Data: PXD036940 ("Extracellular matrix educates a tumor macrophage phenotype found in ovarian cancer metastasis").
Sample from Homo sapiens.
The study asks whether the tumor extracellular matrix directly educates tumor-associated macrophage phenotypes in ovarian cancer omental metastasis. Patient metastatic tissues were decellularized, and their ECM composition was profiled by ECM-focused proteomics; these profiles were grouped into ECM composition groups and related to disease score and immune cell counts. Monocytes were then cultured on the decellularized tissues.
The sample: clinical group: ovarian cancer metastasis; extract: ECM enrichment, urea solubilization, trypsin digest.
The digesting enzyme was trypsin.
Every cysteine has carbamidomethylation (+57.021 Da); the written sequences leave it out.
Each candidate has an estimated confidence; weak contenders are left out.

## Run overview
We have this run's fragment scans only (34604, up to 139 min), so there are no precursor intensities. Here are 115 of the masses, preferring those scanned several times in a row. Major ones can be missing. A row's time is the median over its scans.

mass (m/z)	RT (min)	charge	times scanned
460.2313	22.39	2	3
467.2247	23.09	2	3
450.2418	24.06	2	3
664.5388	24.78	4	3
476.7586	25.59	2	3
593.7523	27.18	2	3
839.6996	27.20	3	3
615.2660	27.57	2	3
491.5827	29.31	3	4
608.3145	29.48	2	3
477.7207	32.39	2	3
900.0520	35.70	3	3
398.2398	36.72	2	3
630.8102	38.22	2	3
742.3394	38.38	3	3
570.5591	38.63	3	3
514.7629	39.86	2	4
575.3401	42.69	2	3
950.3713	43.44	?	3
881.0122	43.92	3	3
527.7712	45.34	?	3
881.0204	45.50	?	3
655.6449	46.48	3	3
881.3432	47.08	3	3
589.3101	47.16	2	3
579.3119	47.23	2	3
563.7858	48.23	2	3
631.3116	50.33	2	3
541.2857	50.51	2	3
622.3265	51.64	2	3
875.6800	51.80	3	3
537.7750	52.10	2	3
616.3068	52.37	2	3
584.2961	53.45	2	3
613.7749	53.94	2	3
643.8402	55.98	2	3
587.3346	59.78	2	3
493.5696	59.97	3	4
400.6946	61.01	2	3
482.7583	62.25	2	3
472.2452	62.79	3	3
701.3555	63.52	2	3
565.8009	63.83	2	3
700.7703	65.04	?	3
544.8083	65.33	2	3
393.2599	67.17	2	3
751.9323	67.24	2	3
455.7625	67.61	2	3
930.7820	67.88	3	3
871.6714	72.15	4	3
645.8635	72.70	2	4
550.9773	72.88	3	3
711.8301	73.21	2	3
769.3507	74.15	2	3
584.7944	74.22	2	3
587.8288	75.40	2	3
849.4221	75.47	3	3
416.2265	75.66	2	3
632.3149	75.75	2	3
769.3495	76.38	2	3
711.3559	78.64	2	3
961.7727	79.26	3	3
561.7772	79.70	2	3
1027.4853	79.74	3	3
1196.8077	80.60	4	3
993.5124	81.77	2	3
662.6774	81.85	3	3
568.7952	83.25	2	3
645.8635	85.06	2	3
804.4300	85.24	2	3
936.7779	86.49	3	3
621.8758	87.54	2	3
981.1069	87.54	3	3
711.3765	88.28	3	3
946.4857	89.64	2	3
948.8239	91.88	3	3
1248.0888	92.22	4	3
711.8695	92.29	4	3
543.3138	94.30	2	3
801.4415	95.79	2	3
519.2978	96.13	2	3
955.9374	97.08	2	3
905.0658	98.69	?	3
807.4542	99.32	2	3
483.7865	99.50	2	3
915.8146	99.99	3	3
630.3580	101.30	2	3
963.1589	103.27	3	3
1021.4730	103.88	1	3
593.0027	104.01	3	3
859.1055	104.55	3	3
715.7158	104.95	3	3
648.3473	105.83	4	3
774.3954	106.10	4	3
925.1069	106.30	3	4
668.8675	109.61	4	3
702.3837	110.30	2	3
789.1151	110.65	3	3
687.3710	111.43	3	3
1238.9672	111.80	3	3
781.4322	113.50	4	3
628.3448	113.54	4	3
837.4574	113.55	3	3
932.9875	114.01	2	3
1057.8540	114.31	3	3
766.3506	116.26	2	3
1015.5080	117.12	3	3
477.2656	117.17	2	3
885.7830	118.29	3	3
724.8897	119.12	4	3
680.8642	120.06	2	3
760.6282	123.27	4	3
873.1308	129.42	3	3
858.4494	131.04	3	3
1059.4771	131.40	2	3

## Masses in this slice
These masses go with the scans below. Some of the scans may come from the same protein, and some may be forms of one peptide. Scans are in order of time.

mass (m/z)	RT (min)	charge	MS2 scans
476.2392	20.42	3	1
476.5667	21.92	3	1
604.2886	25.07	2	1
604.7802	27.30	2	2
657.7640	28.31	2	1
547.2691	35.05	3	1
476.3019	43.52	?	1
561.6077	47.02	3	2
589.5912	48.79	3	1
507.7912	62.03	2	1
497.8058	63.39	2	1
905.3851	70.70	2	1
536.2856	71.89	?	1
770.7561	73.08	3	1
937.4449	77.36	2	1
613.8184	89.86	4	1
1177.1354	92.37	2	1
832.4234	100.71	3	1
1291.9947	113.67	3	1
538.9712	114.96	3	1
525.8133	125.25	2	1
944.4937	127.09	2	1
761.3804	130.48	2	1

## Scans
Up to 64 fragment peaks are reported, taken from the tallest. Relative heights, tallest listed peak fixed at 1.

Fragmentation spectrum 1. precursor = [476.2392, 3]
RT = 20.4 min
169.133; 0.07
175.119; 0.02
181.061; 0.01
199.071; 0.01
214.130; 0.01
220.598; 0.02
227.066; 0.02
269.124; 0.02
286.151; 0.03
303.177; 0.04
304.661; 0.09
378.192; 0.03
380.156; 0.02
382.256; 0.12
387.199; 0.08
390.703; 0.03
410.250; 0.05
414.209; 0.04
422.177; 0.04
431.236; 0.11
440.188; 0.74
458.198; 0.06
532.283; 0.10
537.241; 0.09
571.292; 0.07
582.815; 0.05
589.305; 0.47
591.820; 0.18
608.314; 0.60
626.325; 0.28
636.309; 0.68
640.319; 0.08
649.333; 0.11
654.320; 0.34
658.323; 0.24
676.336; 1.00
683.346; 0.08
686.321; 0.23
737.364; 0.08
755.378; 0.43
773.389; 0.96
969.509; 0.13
Suggested sequence: EDGRPVPSGTQQR (99%)
Interpreted peaks: 676.336 = y6; 773.389 = y7; 440.188 = b4-H2O; 636.309 = b6-H2O; 589.305 = y5; 755.378 = y7-H2O; 654.320 = b6; 626.325 = a6; 658.323 = y6-H2O; 591.820 = y11^2; 969.509 = y9; 649.333 = y12^2; 431.236 = y3; 532.283 = y4; 537.241 = b5-H2O; 387.199 = y7^2; 571.292 = y5-H2O; 458.198 = b4; 582.815 = y11-H2O^2; 410.250 = internal GRPV; 303.177 = y2; 414.209 = y3-NH3; 378.192 = y7-H2O^2; 286.151 = y2-NH3; 175.119 = y1; 227.066 = b2-H2O; 220.598 = b4-H2O^2; 269.124 = b5-H2O^2; 214.130 = internal GR

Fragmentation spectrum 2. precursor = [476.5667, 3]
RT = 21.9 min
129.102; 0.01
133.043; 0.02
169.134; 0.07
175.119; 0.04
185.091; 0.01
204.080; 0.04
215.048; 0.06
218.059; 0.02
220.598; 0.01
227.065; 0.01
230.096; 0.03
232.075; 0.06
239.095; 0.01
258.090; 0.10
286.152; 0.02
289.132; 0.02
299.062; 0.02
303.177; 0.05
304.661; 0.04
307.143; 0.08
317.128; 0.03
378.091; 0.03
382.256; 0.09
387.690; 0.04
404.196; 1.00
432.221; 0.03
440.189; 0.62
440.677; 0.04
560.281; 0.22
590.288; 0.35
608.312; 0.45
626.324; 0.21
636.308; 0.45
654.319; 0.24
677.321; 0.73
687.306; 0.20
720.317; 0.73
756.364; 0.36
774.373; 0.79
Relative to scan 1, the neutral mass is about 0.98 Da heavier. Shared peaks include scan 1's b6, y1 and y2. Shifted by that mass, divided by the ion's charge: that scan's y3 to 432.221, y5 to 590.288, y6 to 677.321, y7 to 774.373, y7^2 to 387.690.
Suggested sequence: EDGRPVPSGTQ(+0.98)QR (95%)
Interpreted peaks: 774.373 = y7; 677.321 = y6; 440.189 = b4-H2O; 636.308 = b6-H2O; 756.364 = y7-H2O; 590.288 = y5; 654.319 = b6; 626.324 = a6; 303.177 = y2; 175.119 = y1; 387.690 = y7^2; 432.221 = y3; 286.152 = y2-NH3; 227.065 = b2-H2O; 185.091 = internal PS; 220.598 = b4-H2O^2

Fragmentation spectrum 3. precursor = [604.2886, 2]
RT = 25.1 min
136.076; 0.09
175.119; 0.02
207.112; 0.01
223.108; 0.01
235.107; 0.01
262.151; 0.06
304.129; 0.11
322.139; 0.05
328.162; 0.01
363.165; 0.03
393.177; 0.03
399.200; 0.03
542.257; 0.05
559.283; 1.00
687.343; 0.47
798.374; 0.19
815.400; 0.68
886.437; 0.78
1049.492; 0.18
Suggested sequence: ASYAQQPAESR (99%)
Interpreted peaks: 559.283 = y5; 886.437 = y8; 815.400 = y7; 687.343 = y6; 798.374 = y7-NH3; 1049.492 = y9; 304.129 = b3-H2O; 136.076 = imm. Y; 262.151 = y2; 542.257 = y5-NH3; 322.139 = b3; 393.177 = b4; 363.165 = internal YAQ; 399.200 = y7-H2O^2; 175.119 = y1; 235.107 = internal YA; 207.112 = internal YA-CO; 328.162 = internal AQQ

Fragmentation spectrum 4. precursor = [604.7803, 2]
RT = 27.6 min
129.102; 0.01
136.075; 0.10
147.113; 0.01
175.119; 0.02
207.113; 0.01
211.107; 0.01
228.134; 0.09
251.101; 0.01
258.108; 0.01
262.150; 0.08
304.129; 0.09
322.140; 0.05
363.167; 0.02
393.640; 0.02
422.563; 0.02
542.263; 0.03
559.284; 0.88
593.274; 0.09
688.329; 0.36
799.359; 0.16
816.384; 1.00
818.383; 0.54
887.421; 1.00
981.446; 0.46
Compared with scan 3, this peptide measures about 0.98 Da heavier. Recurring here: scan 3's b3, y1, y2 and y5. Moved by the same mass: scan 3's y6 to 688.329, y7 to 816.384, y8 to 887.421.
Suggested sequence: ASYAQQ(+0.98)PAESR (99%)
Interpreted peaks: 887.421 = y8; 816.384 = y7; 559.284 = y5; 688.329 = y6; 799.359 = y7-NH3; 136.075 = imm. Y; 304.129 = b3-H2O; 262.150 = y2; 322.140 = b3; 175.119 = y1; 363.167 = internal YAQ; 251.101 = internal SY; 258.108 = internal QQ(+0.98)

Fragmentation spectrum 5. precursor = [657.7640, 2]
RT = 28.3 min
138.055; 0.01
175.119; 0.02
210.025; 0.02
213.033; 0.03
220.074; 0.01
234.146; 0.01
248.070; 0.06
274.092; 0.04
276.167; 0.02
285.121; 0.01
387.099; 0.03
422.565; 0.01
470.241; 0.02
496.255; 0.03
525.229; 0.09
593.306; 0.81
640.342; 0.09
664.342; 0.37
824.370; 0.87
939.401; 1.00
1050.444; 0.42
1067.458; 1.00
Suggested sequence: SCQDCAPGYTR (99%)
Interpreted peaks: 1067.458 = y9; 939.401 = y8; 824.370 = y7; 593.306 = y5; 664.342 = y6; 525.229 = y9-H2O^2; 248.070 = b2; 496.255 = y4; 175.119 = y1; 276.167 = y2; 220.074 = a2

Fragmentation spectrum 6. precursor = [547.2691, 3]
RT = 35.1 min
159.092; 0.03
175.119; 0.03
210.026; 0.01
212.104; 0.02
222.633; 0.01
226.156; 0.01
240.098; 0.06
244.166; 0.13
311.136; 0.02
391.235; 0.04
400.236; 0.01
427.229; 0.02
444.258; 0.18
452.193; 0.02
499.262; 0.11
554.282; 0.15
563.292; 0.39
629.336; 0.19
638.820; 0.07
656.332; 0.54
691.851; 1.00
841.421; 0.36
Suggested sequence: EQAWQRPDGQPATR (99%)
Interpreted peaks: 691.851 = y12^2; 656.332 = y11^2; 563.292 = y10^2; 841.421 = y8; 629.336 = y6; 444.258 = y4; 554.282 = y10-H2O^2; 499.262 = y9^2; 240.098 = b2-H2O; 159.092 = imm. W; 175.119 = y1; 311.136 = b3-H2O; 427.229 = y4-NH3; 222.633 = y4^2

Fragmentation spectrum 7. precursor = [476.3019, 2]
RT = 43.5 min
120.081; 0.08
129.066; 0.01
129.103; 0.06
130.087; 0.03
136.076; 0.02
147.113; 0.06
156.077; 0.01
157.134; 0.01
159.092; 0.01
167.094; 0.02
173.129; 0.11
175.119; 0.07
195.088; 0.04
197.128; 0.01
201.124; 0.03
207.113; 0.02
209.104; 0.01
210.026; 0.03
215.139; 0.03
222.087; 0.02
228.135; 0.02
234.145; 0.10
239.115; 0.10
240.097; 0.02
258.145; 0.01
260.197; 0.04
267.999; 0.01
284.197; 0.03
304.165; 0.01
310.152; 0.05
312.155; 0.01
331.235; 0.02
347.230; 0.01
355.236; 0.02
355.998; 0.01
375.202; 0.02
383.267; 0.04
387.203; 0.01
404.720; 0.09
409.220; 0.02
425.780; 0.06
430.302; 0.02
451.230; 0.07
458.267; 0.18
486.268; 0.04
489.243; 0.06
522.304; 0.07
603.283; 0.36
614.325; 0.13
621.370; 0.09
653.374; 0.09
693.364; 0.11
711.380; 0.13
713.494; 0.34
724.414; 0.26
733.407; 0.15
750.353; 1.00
Suggested sequence: THAVLVALK (99%)
Interpreted peaks: 713.494 = y7; 239.115 = b2; 621.370 = b6; 522.304 = b5; 129.103 = y1-H2O; 147.113 = y1; 425.780 = y8^2; 310.152 = b3; 383.267 = internal AVLV; 260.197 = y2; 130.087 = y1-NH3; 284.197 = internal AVL; 409.220 = b4; 430.302 = y4; 331.235 = y3

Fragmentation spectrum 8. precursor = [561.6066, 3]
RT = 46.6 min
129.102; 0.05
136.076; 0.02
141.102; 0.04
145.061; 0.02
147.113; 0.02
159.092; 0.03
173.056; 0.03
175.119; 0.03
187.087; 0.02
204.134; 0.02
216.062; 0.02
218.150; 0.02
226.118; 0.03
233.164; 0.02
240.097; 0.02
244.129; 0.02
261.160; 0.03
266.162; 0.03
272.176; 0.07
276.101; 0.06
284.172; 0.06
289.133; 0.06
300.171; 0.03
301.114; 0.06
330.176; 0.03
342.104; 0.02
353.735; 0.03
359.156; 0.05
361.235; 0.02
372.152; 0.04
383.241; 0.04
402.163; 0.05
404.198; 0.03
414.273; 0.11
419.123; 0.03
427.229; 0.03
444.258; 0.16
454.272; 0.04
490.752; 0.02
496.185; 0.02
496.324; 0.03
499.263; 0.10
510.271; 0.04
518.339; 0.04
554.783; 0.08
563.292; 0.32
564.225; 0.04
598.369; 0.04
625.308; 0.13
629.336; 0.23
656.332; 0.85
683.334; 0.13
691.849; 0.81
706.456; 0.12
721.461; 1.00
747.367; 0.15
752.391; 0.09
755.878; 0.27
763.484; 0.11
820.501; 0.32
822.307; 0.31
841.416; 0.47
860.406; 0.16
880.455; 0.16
Relative to scan 6, the neutral mass is about 43.01 Da heavier. Recurring here: that scan's y1, y4, y6, y8, y9^2, y10^2, y11^2 and y12^2.
Suggested sequence: (+43.01)-EQAWQRPDGQPATR (90%)
Interpreted peaks: 656.332 = y11^2; 691.849 = y12^2; 841.416 = y8; 563.292 = y10^2; 755.878 = y13^2; 629.336 = y6; 444.258 = y4; 747.367 = y13-NH3^2; 683.334 = y12-NH3^2; 499.263 = y9^2; 554.783 = y10-NH3^2; 301.114 = b2; 372.152 = b3; 175.119 = y1; 173.056 = b1; 159.092 = imm. W; 226.118 = internal QP; 427.229 = y4-NH3; 330.176 = y3-NH3; 490.752 = y9-NH3^2; 145.061 = a1

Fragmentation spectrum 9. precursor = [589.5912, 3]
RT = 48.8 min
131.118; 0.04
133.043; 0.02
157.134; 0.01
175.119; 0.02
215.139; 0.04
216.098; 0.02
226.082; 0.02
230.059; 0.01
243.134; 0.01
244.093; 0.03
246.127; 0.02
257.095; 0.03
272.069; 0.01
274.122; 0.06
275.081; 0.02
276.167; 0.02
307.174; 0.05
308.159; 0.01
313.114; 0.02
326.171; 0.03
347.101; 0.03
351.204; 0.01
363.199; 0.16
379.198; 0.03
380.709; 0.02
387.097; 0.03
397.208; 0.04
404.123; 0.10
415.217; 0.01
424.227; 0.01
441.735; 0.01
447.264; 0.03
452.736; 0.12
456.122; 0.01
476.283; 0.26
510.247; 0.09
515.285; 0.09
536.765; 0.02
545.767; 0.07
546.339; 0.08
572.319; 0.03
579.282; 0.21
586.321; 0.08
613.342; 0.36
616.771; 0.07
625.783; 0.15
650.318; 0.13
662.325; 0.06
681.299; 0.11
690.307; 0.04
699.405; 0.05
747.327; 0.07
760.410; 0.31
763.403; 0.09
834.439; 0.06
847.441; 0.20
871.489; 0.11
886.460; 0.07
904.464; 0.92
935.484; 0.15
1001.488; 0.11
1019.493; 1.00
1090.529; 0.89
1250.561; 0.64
Suggested sequence: LCNECADGSFHLSTR (99%)
Interpreted peaks: 1019.493 = y9; 904.464 = y8; 1090.529 = y10; 1250.561 = y11; 613.342 = y5; 760.410 = y6; 476.283 = y4; 847.441 = y7; 363.199 = y3; 625.783 = y11^2; 452.736 = y8^2; 681.299 = y12-H2O^2; 1001.488 = y9-H2O; 404.123 = internal CNE; 510.247 = y9^2; 545.767 = y10^2; 747.327 = y13^2; 886.460 = y8-H2O; 274.122 = b2; 307.174 = y5^2; 690.307 = y12^2; 347.101 = internal CAD; 244.093 = internal NE; 275.081 = internal CN; 246.127 = a2; 133.043 = imm. C(cam); 175.119 = y1; 276.167 = y2; 226.082 = internal NE-H2O; 536.765 = y10-H2O^2; 216.098 = internal NE-CO; 380.709 = y6^2; 415.217 = y7-H2O^2; 424.227 = y7^2

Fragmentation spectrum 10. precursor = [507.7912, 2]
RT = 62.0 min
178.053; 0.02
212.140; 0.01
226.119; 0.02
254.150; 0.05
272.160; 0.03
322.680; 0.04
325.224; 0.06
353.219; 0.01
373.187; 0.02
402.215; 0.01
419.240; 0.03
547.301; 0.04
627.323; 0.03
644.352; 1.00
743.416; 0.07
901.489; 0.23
Suggested sequence: LGTVPQFPR (99%)
Interpreted peaks: 644.352 = y5; 901.489 = y8; 743.416 = b7; 254.150 = b3-H2O; 322.680 = y5^2; 547.301 = y4; 627.323 = y5-NH3; 272.160 = b3; 419.240 = y3; 373.187 = internal PQF; 226.119 = internal PQ; 402.215 = y3-NH3; 353.219 = b4-H2O

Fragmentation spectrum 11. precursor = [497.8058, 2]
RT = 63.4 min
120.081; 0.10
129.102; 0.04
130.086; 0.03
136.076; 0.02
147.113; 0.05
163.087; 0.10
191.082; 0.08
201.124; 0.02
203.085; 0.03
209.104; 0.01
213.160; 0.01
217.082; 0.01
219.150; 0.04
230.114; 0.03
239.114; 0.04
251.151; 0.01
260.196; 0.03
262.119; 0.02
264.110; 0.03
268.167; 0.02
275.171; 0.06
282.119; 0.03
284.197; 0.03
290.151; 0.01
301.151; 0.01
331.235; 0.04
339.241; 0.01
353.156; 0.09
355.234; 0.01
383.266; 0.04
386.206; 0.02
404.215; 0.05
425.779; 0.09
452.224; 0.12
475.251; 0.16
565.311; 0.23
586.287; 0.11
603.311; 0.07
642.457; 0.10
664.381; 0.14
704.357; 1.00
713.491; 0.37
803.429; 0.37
Against scan 7, the neutral mass is about 43.01 Da heavier. The peaks in common include that scan's y1, y2, y3, y7 and y8^2. Moved by the same mass: that scan's b2 to 282.119, b3 to 353.156, b4 to 452.224, b5 to 565.311, b6 to 664.381.
Suggested sequence: (+43.01)-THAVLVALK (90%)
Interpreted peaks: 713.491 = y7; 565.311 = b5; 664.381 = b6; 452.224 = b4; 642.457 = y6; 425.779 = y8^2; 353.156 = b3; 147.113 = y1; 331.235 = y3; 129.102 = y1-H2O; 383.266 = internal AVLV; 130.086 = y1-NH3; 260.196 = y2; 282.119 = b2; 264.110 = b2-H2O; 284.197 = internal AVL

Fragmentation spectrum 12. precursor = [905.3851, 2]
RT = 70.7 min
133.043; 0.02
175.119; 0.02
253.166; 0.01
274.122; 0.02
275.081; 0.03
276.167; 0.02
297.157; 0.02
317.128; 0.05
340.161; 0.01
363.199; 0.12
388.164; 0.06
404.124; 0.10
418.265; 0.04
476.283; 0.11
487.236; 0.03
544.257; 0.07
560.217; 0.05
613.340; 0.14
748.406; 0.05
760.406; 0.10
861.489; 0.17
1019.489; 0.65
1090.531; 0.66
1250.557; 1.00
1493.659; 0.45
Compared with scan 9, this peptide measures about 43.00 Da heavier. Recurring here: that scan's y2, y3, y4, y5, y6, y9, y10 and y11. Moved by the same mass: that scan's b2 to 317.128.
Suggested sequence: (+43.01)-LCNECADGSFHLSTR (75%)
Interpreted peaks: 1250.557 = y11; 1090.531 = y10; 1019.489 = y9; 1493.659 = y13; 613.340 = y5; 363.199 = y3; 476.283 = y4; 760.406 = y6; 404.124 = internal CNE; 560.217 = b4; 317.128 = b2; 275.081 = internal CN; 175.119 = y1; 276.167 = y2; 133.043 = imm. C(cam)

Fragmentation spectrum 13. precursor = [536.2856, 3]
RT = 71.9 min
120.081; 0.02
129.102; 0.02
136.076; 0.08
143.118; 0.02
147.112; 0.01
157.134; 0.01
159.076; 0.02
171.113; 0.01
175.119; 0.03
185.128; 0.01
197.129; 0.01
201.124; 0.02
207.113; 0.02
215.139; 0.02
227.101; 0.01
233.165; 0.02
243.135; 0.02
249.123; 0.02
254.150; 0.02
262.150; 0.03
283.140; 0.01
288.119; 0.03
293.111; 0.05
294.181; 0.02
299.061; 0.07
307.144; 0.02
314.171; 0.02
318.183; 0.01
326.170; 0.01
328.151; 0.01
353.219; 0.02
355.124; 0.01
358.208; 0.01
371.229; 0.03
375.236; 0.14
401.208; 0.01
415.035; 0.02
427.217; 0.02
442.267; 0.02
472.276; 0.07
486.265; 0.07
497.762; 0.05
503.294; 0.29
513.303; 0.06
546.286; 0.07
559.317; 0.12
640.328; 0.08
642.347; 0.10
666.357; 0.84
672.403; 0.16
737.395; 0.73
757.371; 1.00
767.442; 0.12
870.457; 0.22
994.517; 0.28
Suggested sequence: KLEAAEDIAYQLSR (99%)
Interpreted peaks: 757.371 = b7; 666.357 = y5; 737.395 = y6; 503.294 = y4; 870.457 = b8; 375.236 = y3; 642.347 = b6; 136.076 = imm. Y; 486.265 = y4-NH3; 513.303 = b5; 371.229 = b3; 175.119 = y1; 262.150 = y2; 243.135 = internal LE; 353.219 = b3-H2O; 427.217 = b8-NH3^2; 215.139 = internal LE-CO; 314.171 = internal LEA; 442.267 = b4; 201.124 = internal LS; 185.128 = internal IA; 157.134 = internal IA-CO; 358.208 = y3-NH3

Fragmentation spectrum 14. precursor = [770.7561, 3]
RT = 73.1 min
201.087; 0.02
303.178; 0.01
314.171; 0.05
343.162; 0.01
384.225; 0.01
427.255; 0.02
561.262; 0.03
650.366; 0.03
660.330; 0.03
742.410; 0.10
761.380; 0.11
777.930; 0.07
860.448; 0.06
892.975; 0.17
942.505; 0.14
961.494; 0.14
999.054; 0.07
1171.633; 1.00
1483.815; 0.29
Suggested sequence: AELLVTEAPSKPITVTVEEQR (99%)
Interpreted peaks: 1171.633 = y10; 1483.815 = y13; 892.975 = y16^2; 961.494 = y8; 942.505 = y17^2; 761.380 = y6; 742.410 = y13^2; 999.054 = y18^2; 777.930 = y14^2; 860.448 = y7; 314.171 = b3; 660.330 = y5; 561.262 = y4; 650.366 = y11^2; 201.087 = b2; 427.255 = b4; 303.178 = y2; 384.225 = internal APSK

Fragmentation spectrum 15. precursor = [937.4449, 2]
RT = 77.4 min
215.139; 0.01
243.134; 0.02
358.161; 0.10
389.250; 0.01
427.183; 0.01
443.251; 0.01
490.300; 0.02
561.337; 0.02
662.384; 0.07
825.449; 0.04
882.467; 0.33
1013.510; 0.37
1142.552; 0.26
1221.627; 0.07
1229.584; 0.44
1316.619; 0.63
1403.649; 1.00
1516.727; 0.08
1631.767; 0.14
Suggested sequence: LEN(+0.98)LSSSEMGYTATLTR (90%)
Interpreted peaks: 1403.649 = y13; 1316.619 = y12; 1229.584 = y11; 1013.510 = y9; 882.467 = y8; 1142.552 = y10; 1631.767 = y15; 358.161 = b3; 1516.727 = y14; 662.384 = y6; 825.449 = y7; 561.337 = y5; 490.300 = y4; 243.134 = b2; 389.250 = y3; 215.139 = a2

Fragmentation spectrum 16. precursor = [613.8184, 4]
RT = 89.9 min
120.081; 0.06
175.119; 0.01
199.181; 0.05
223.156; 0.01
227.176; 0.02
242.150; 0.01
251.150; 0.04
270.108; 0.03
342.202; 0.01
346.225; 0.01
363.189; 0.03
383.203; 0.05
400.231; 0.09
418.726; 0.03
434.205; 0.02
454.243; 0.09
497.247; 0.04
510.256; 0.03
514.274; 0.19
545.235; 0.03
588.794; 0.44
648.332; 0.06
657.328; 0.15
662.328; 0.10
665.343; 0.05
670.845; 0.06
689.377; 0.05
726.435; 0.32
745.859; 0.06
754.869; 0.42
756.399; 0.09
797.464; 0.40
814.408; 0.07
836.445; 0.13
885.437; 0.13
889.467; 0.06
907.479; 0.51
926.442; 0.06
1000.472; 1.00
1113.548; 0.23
Suggested sequence: HLISTHFAPGDFQGFALVNPQR (99%)
Interpreted peaks: 907.479 = b8; 588.794 = b11^2; 754.869 = b14^2; 797.464 = y7; 514.274 = y4; 836.445 = b7; 662.328 = b12^2; 400.231 = y3; 454.243 = b8^2; 120.081 = imm. F; 745.859 = b14-H2O^2; 889.467 = b8-H2O; 199.181 = internal LI-CO; 689.377 = b6; 383.203 = y3-NH3; 251.150 = b2; 497.247 = y4-NH3; 270.108 = internal PGD; 418.726 = b7^2; 545.235 = internal PGDFQ; 227.176 = internal LI; 223.156 = a2; 175.119 = y1; 346.225 = b3-H2O

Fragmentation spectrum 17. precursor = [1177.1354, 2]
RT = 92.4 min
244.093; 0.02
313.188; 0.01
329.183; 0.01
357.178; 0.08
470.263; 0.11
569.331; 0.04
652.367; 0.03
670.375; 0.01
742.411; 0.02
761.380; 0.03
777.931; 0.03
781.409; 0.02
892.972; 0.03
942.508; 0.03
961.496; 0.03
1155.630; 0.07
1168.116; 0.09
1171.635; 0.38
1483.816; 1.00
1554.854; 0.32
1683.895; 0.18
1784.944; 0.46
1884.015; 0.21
Compared with scan 14, the neutral mass is about 43.01 Da heavier. Shared peaks include that scan's y6, y8, y10, y13, y13^2, y14^2, y16^2 and y17^2. Moved by the same mass: scan 14's b2 to 244.093, b3 to 357.178, b4 to 470.263.
Suggested sequence: (+43.01)-AELLVTEAPSKPITVTVEEQR (70%)
Interpreted peaks: 1483.816 = y13; 1784.944 = y16; 1171.635 = y10; 1554.854 = y14; 1884.015 = y17; 1683.895 = y15; 470.263 = b4; 357.178 = b3; 569.331 = b5; 961.496 = y8; 652.367 = b6-H2O; 761.380 = y6; 892.972 = y16^2; 777.931 = y14^2; 942.508 = y17^2; 781.409 = b7-H2O; 742.411 = y13^2; 244.093 = b2; 670.375 = b6; 329.183 = a3; 313.188 = internal PSK

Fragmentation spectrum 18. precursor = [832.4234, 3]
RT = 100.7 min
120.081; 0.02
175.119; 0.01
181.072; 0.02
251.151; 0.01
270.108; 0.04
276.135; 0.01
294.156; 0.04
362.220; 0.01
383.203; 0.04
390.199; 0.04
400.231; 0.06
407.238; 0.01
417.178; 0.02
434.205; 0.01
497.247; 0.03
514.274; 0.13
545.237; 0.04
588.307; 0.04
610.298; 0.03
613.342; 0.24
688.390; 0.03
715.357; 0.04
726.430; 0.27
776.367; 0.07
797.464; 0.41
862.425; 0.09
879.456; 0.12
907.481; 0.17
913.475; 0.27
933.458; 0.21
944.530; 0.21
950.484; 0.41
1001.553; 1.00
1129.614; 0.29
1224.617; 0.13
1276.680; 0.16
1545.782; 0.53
Compared with scan 16, this peptide measures about 43.00 Da heavier. Recurring here: scan 16's y1, y3, y4 and y7. Shifted by that mass, divided by the ion's charge: scan 16's b2 to 294.156, b7 to 879.456, b8 to 950.484, b11^2 to 610.298, b14^2 to 776.367.
Suggested sequence: (+43.01)-HLISTHFAPGDFQGFALVNPQR (90%)
Interpreted peaks: 1001.553 = y9; 1545.782 = y14; 950.484 = b8; 797.464 = y7; 1129.614 = y10; 726.430 = y6; 613.342 = y5; 933.458 = b17-NH3^2; 944.530 = y8; 1276.680 = y11; 514.274 = y4; 879.456 = b7; 776.367 = b14^2; 400.231 = y3; 270.108 = internal PGD; 383.203 = y3-NH3; 294.156 = b2; 545.237 = internal PGDFQ; 497.247 = y4-NH3; 610.298 = b11^2; 181.072 = b1; 417.178 = internal PGDF; 120.081 = imm. F; 175.119 = y1; 276.135 = internal FQ; 407.238 = b3

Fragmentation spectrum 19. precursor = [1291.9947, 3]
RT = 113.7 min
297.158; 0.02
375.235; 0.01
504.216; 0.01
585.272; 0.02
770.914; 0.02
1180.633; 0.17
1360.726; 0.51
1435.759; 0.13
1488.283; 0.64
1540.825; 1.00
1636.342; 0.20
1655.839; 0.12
Suggested sequence: GVN(+0.98)VTMPAQPGTPPLSSTQLQIDPSLHEFQLVDLSR (50%)
Interpreted peaks: 1540.825 = y13; 1488.283 = y27^2; 1360.726 = y24^2; 1636.342 = y30^2; 1655.839 = y14; 770.914 = y13^2; 297.158 = internal PAQ; 585.272 = b6-H2O; 375.235 = y3

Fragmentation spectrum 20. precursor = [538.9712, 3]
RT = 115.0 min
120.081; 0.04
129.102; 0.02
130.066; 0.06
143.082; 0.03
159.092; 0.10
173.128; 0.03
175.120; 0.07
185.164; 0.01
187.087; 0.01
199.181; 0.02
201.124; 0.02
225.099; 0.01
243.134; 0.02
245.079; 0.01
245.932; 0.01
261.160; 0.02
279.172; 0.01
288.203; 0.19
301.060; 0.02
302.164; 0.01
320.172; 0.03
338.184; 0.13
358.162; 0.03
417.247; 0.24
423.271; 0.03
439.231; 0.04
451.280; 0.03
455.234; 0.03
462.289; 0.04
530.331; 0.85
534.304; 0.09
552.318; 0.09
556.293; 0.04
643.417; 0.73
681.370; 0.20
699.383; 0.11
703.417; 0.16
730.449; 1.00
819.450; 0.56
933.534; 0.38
Suggested sequence: LSHLTFWSLLELR (99%)
Interpreted peaks: 730.449 = y6; 530.331 = y4; 643.417 = y5; 417.247 = y3; 681.370 = b6-H2O; 288.203 = y2; 338.184 = b3; 699.383 = b6; 159.092 = imm. W; 534.304 = b5-H2O; 552.318 = b5; 175.120 = y1; 120.081 = imm. F; 439.231 = internal SHLT; 173.128 = a2; 320.172 = b3-H2O; 201.124 = b2; 243.134 = internal LE; 225.099 = internal SH

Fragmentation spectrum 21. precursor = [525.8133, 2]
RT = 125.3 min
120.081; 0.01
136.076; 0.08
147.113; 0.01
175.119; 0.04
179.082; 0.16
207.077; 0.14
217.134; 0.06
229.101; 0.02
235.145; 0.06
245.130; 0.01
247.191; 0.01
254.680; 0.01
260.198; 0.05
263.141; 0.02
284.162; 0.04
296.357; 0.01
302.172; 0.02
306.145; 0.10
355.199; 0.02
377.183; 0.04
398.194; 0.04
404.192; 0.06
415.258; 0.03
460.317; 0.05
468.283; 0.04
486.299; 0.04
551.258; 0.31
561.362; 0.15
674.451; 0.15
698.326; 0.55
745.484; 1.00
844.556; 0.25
Suggested sequence: (+43.01)-YVALTSLLK (85%)
Interpreted peaks: 745.484 = y7; 844.556 = y8; 179.082 = a1; 561.362 = y5; 674.451 = y6; 207.077 = b1; 306.145 = b2; 136.076 = imm. Y; 260.198 = y2; 460.317 = y4; 284.162 = internal LTS-H2O; 377.183 = b3; 415.258 = internal LTSL; 302.172 = internal LTS; 147.113 = y1

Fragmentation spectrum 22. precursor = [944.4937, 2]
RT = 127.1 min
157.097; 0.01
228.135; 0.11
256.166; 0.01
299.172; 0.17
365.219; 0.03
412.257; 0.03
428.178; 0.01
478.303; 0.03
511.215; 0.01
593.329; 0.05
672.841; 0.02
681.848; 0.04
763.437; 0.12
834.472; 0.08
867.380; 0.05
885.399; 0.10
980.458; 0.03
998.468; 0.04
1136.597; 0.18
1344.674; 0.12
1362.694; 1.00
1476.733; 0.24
Suggested sequence: (+43.01)-LAALNPESNTAGLDIFAK (85%)
Interpreted peaks: 1362.694 = y13; 1476.733 = y14; 1136.597 = y11; 299.172 = b3; 1344.674 = y13-H2O; 763.437 = y7; 228.135 = b2; 834.472 = y8; 593.329 = y5; 681.848 = y13^2; 478.303 = y4; 412.257 = b4; 365.219 = y3; 672.841 = y13-H2O^2; 157.097 = b1; 428.178 = internal NPES; 256.166 = internal AAL

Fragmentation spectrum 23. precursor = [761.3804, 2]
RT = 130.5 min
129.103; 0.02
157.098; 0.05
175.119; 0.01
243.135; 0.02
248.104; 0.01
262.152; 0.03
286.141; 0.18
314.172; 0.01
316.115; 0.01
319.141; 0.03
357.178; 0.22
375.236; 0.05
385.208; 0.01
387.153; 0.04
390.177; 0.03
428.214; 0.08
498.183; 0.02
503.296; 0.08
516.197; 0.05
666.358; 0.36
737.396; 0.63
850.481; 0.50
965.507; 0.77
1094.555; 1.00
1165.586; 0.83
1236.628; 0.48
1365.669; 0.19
Against scan 13, this peptide measures about 85.09 Da lighter. The peaks in common include that scan's y1, y2, y3, y4, y5 and y6. Shifted by that mass: that scan's b3 to 286.141 (b2 here), b4 to 357.178 (b3 here), b5 to 428.214 (b4 here).
Suggested sequence: (+43.01)-LEAAEDIAYQLSR (85%)
Interpreted peaks: 1094.555 = y9; 1165.586 = y10; 965.507 = y8; 737.396 = y6; 850.481 = y7; 1236.628 = y11; 666.358 = y5; 357.178 = b3; 1365.669 = y12; 286.141 = b2; 428.214 = b4; 503.296 = y4; 157.098 = b1; 375.236 = y3; 387.153 = internal AAED; 262.152 = y2; 129.103 = a1; 175.119 = y1; 316.115 = internal AED

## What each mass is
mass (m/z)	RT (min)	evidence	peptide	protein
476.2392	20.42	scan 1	EDGRPVPSGTQQR	HSPG2
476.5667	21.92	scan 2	EDGRPVPSGTQ(+0.98)QR	HSPG2
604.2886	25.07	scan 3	ASYAQQPAESR	HSPG2
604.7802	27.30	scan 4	ASYAQQ(+0.98)PAESR	HSPG2
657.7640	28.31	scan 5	SCQDCAPGYTR	HSPG2
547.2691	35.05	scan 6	EQAWQRPDGQPATR	HSPG2
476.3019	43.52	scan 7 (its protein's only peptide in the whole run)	THAVLVALK	PSMA1 (rests on one peptide)
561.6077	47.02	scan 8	(+43.01)-EQAWQRPDGQPATR	HSPG2
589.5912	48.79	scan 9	LCNECADGSFHLSTR	HSPG2
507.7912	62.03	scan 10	LGTVPQFPR	HSPG2
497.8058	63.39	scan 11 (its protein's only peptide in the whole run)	(+43.01)-THAVLVALK	PSMA1 (rests on one peptide)
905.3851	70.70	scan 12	(+43.01)-LCNECADGSFHLSTR (uncertain)	HSPG2, if the peptide is right
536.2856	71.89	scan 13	KLEAAEDIAYQLSR	PHB1
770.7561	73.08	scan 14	AELLVTEAPSKPITVTVEEQR	HSPG2
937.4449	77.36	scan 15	LEN(+0.98)LSSSEMGYTATLTR	GAA
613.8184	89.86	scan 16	HLISTHFAPGDFQGFALVNPQR	HSPG2
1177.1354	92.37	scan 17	(+43.01)-AELLVTEAPSKPITVTVEEQR (uncertain)	HSPG2, if the peptide is right
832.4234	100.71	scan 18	(+43.01)-HLISTHFAPGDFQGFALVNPQR	HSPG2
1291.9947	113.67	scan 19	GVN(+0.98)VTMPAQPGTPPLSSTQLQIDPSLHEFQLVDLSR (uncertain)	HSPG2, if the peptide is right
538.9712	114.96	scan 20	LSHLTFWSLLELR	SLC4A1
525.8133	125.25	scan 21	(+43.01)-YVALTSLLK	AP1G1
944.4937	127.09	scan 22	(+43.01)-LAALNPESNTAGLDIFAK	CLIC1
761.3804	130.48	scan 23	(+43.01)-LEAAEDIAYQLSR	PHB1

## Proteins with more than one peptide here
- Scans 1, 2, 3, 4, 5, 6, 8, 9, 10, 14, 16 and 18: 8 peptides of Basement membrane-specific heparan sulfate proteoglycan core protein (HSPG2, P98160). These scans cover residues 189-197, 902-916, 1061-1074, 1091-1101, 1342-1363, 1540-1550, 1713-1725 and 1759-1779 of its 4391 residues. Scans 12, 17 and 19 may belong here too.
- Scans 13 and 23: 2 peptides of Prohibitin 1 (PHB1, P35232). These scans cover residues 240-253 of its 272 residues.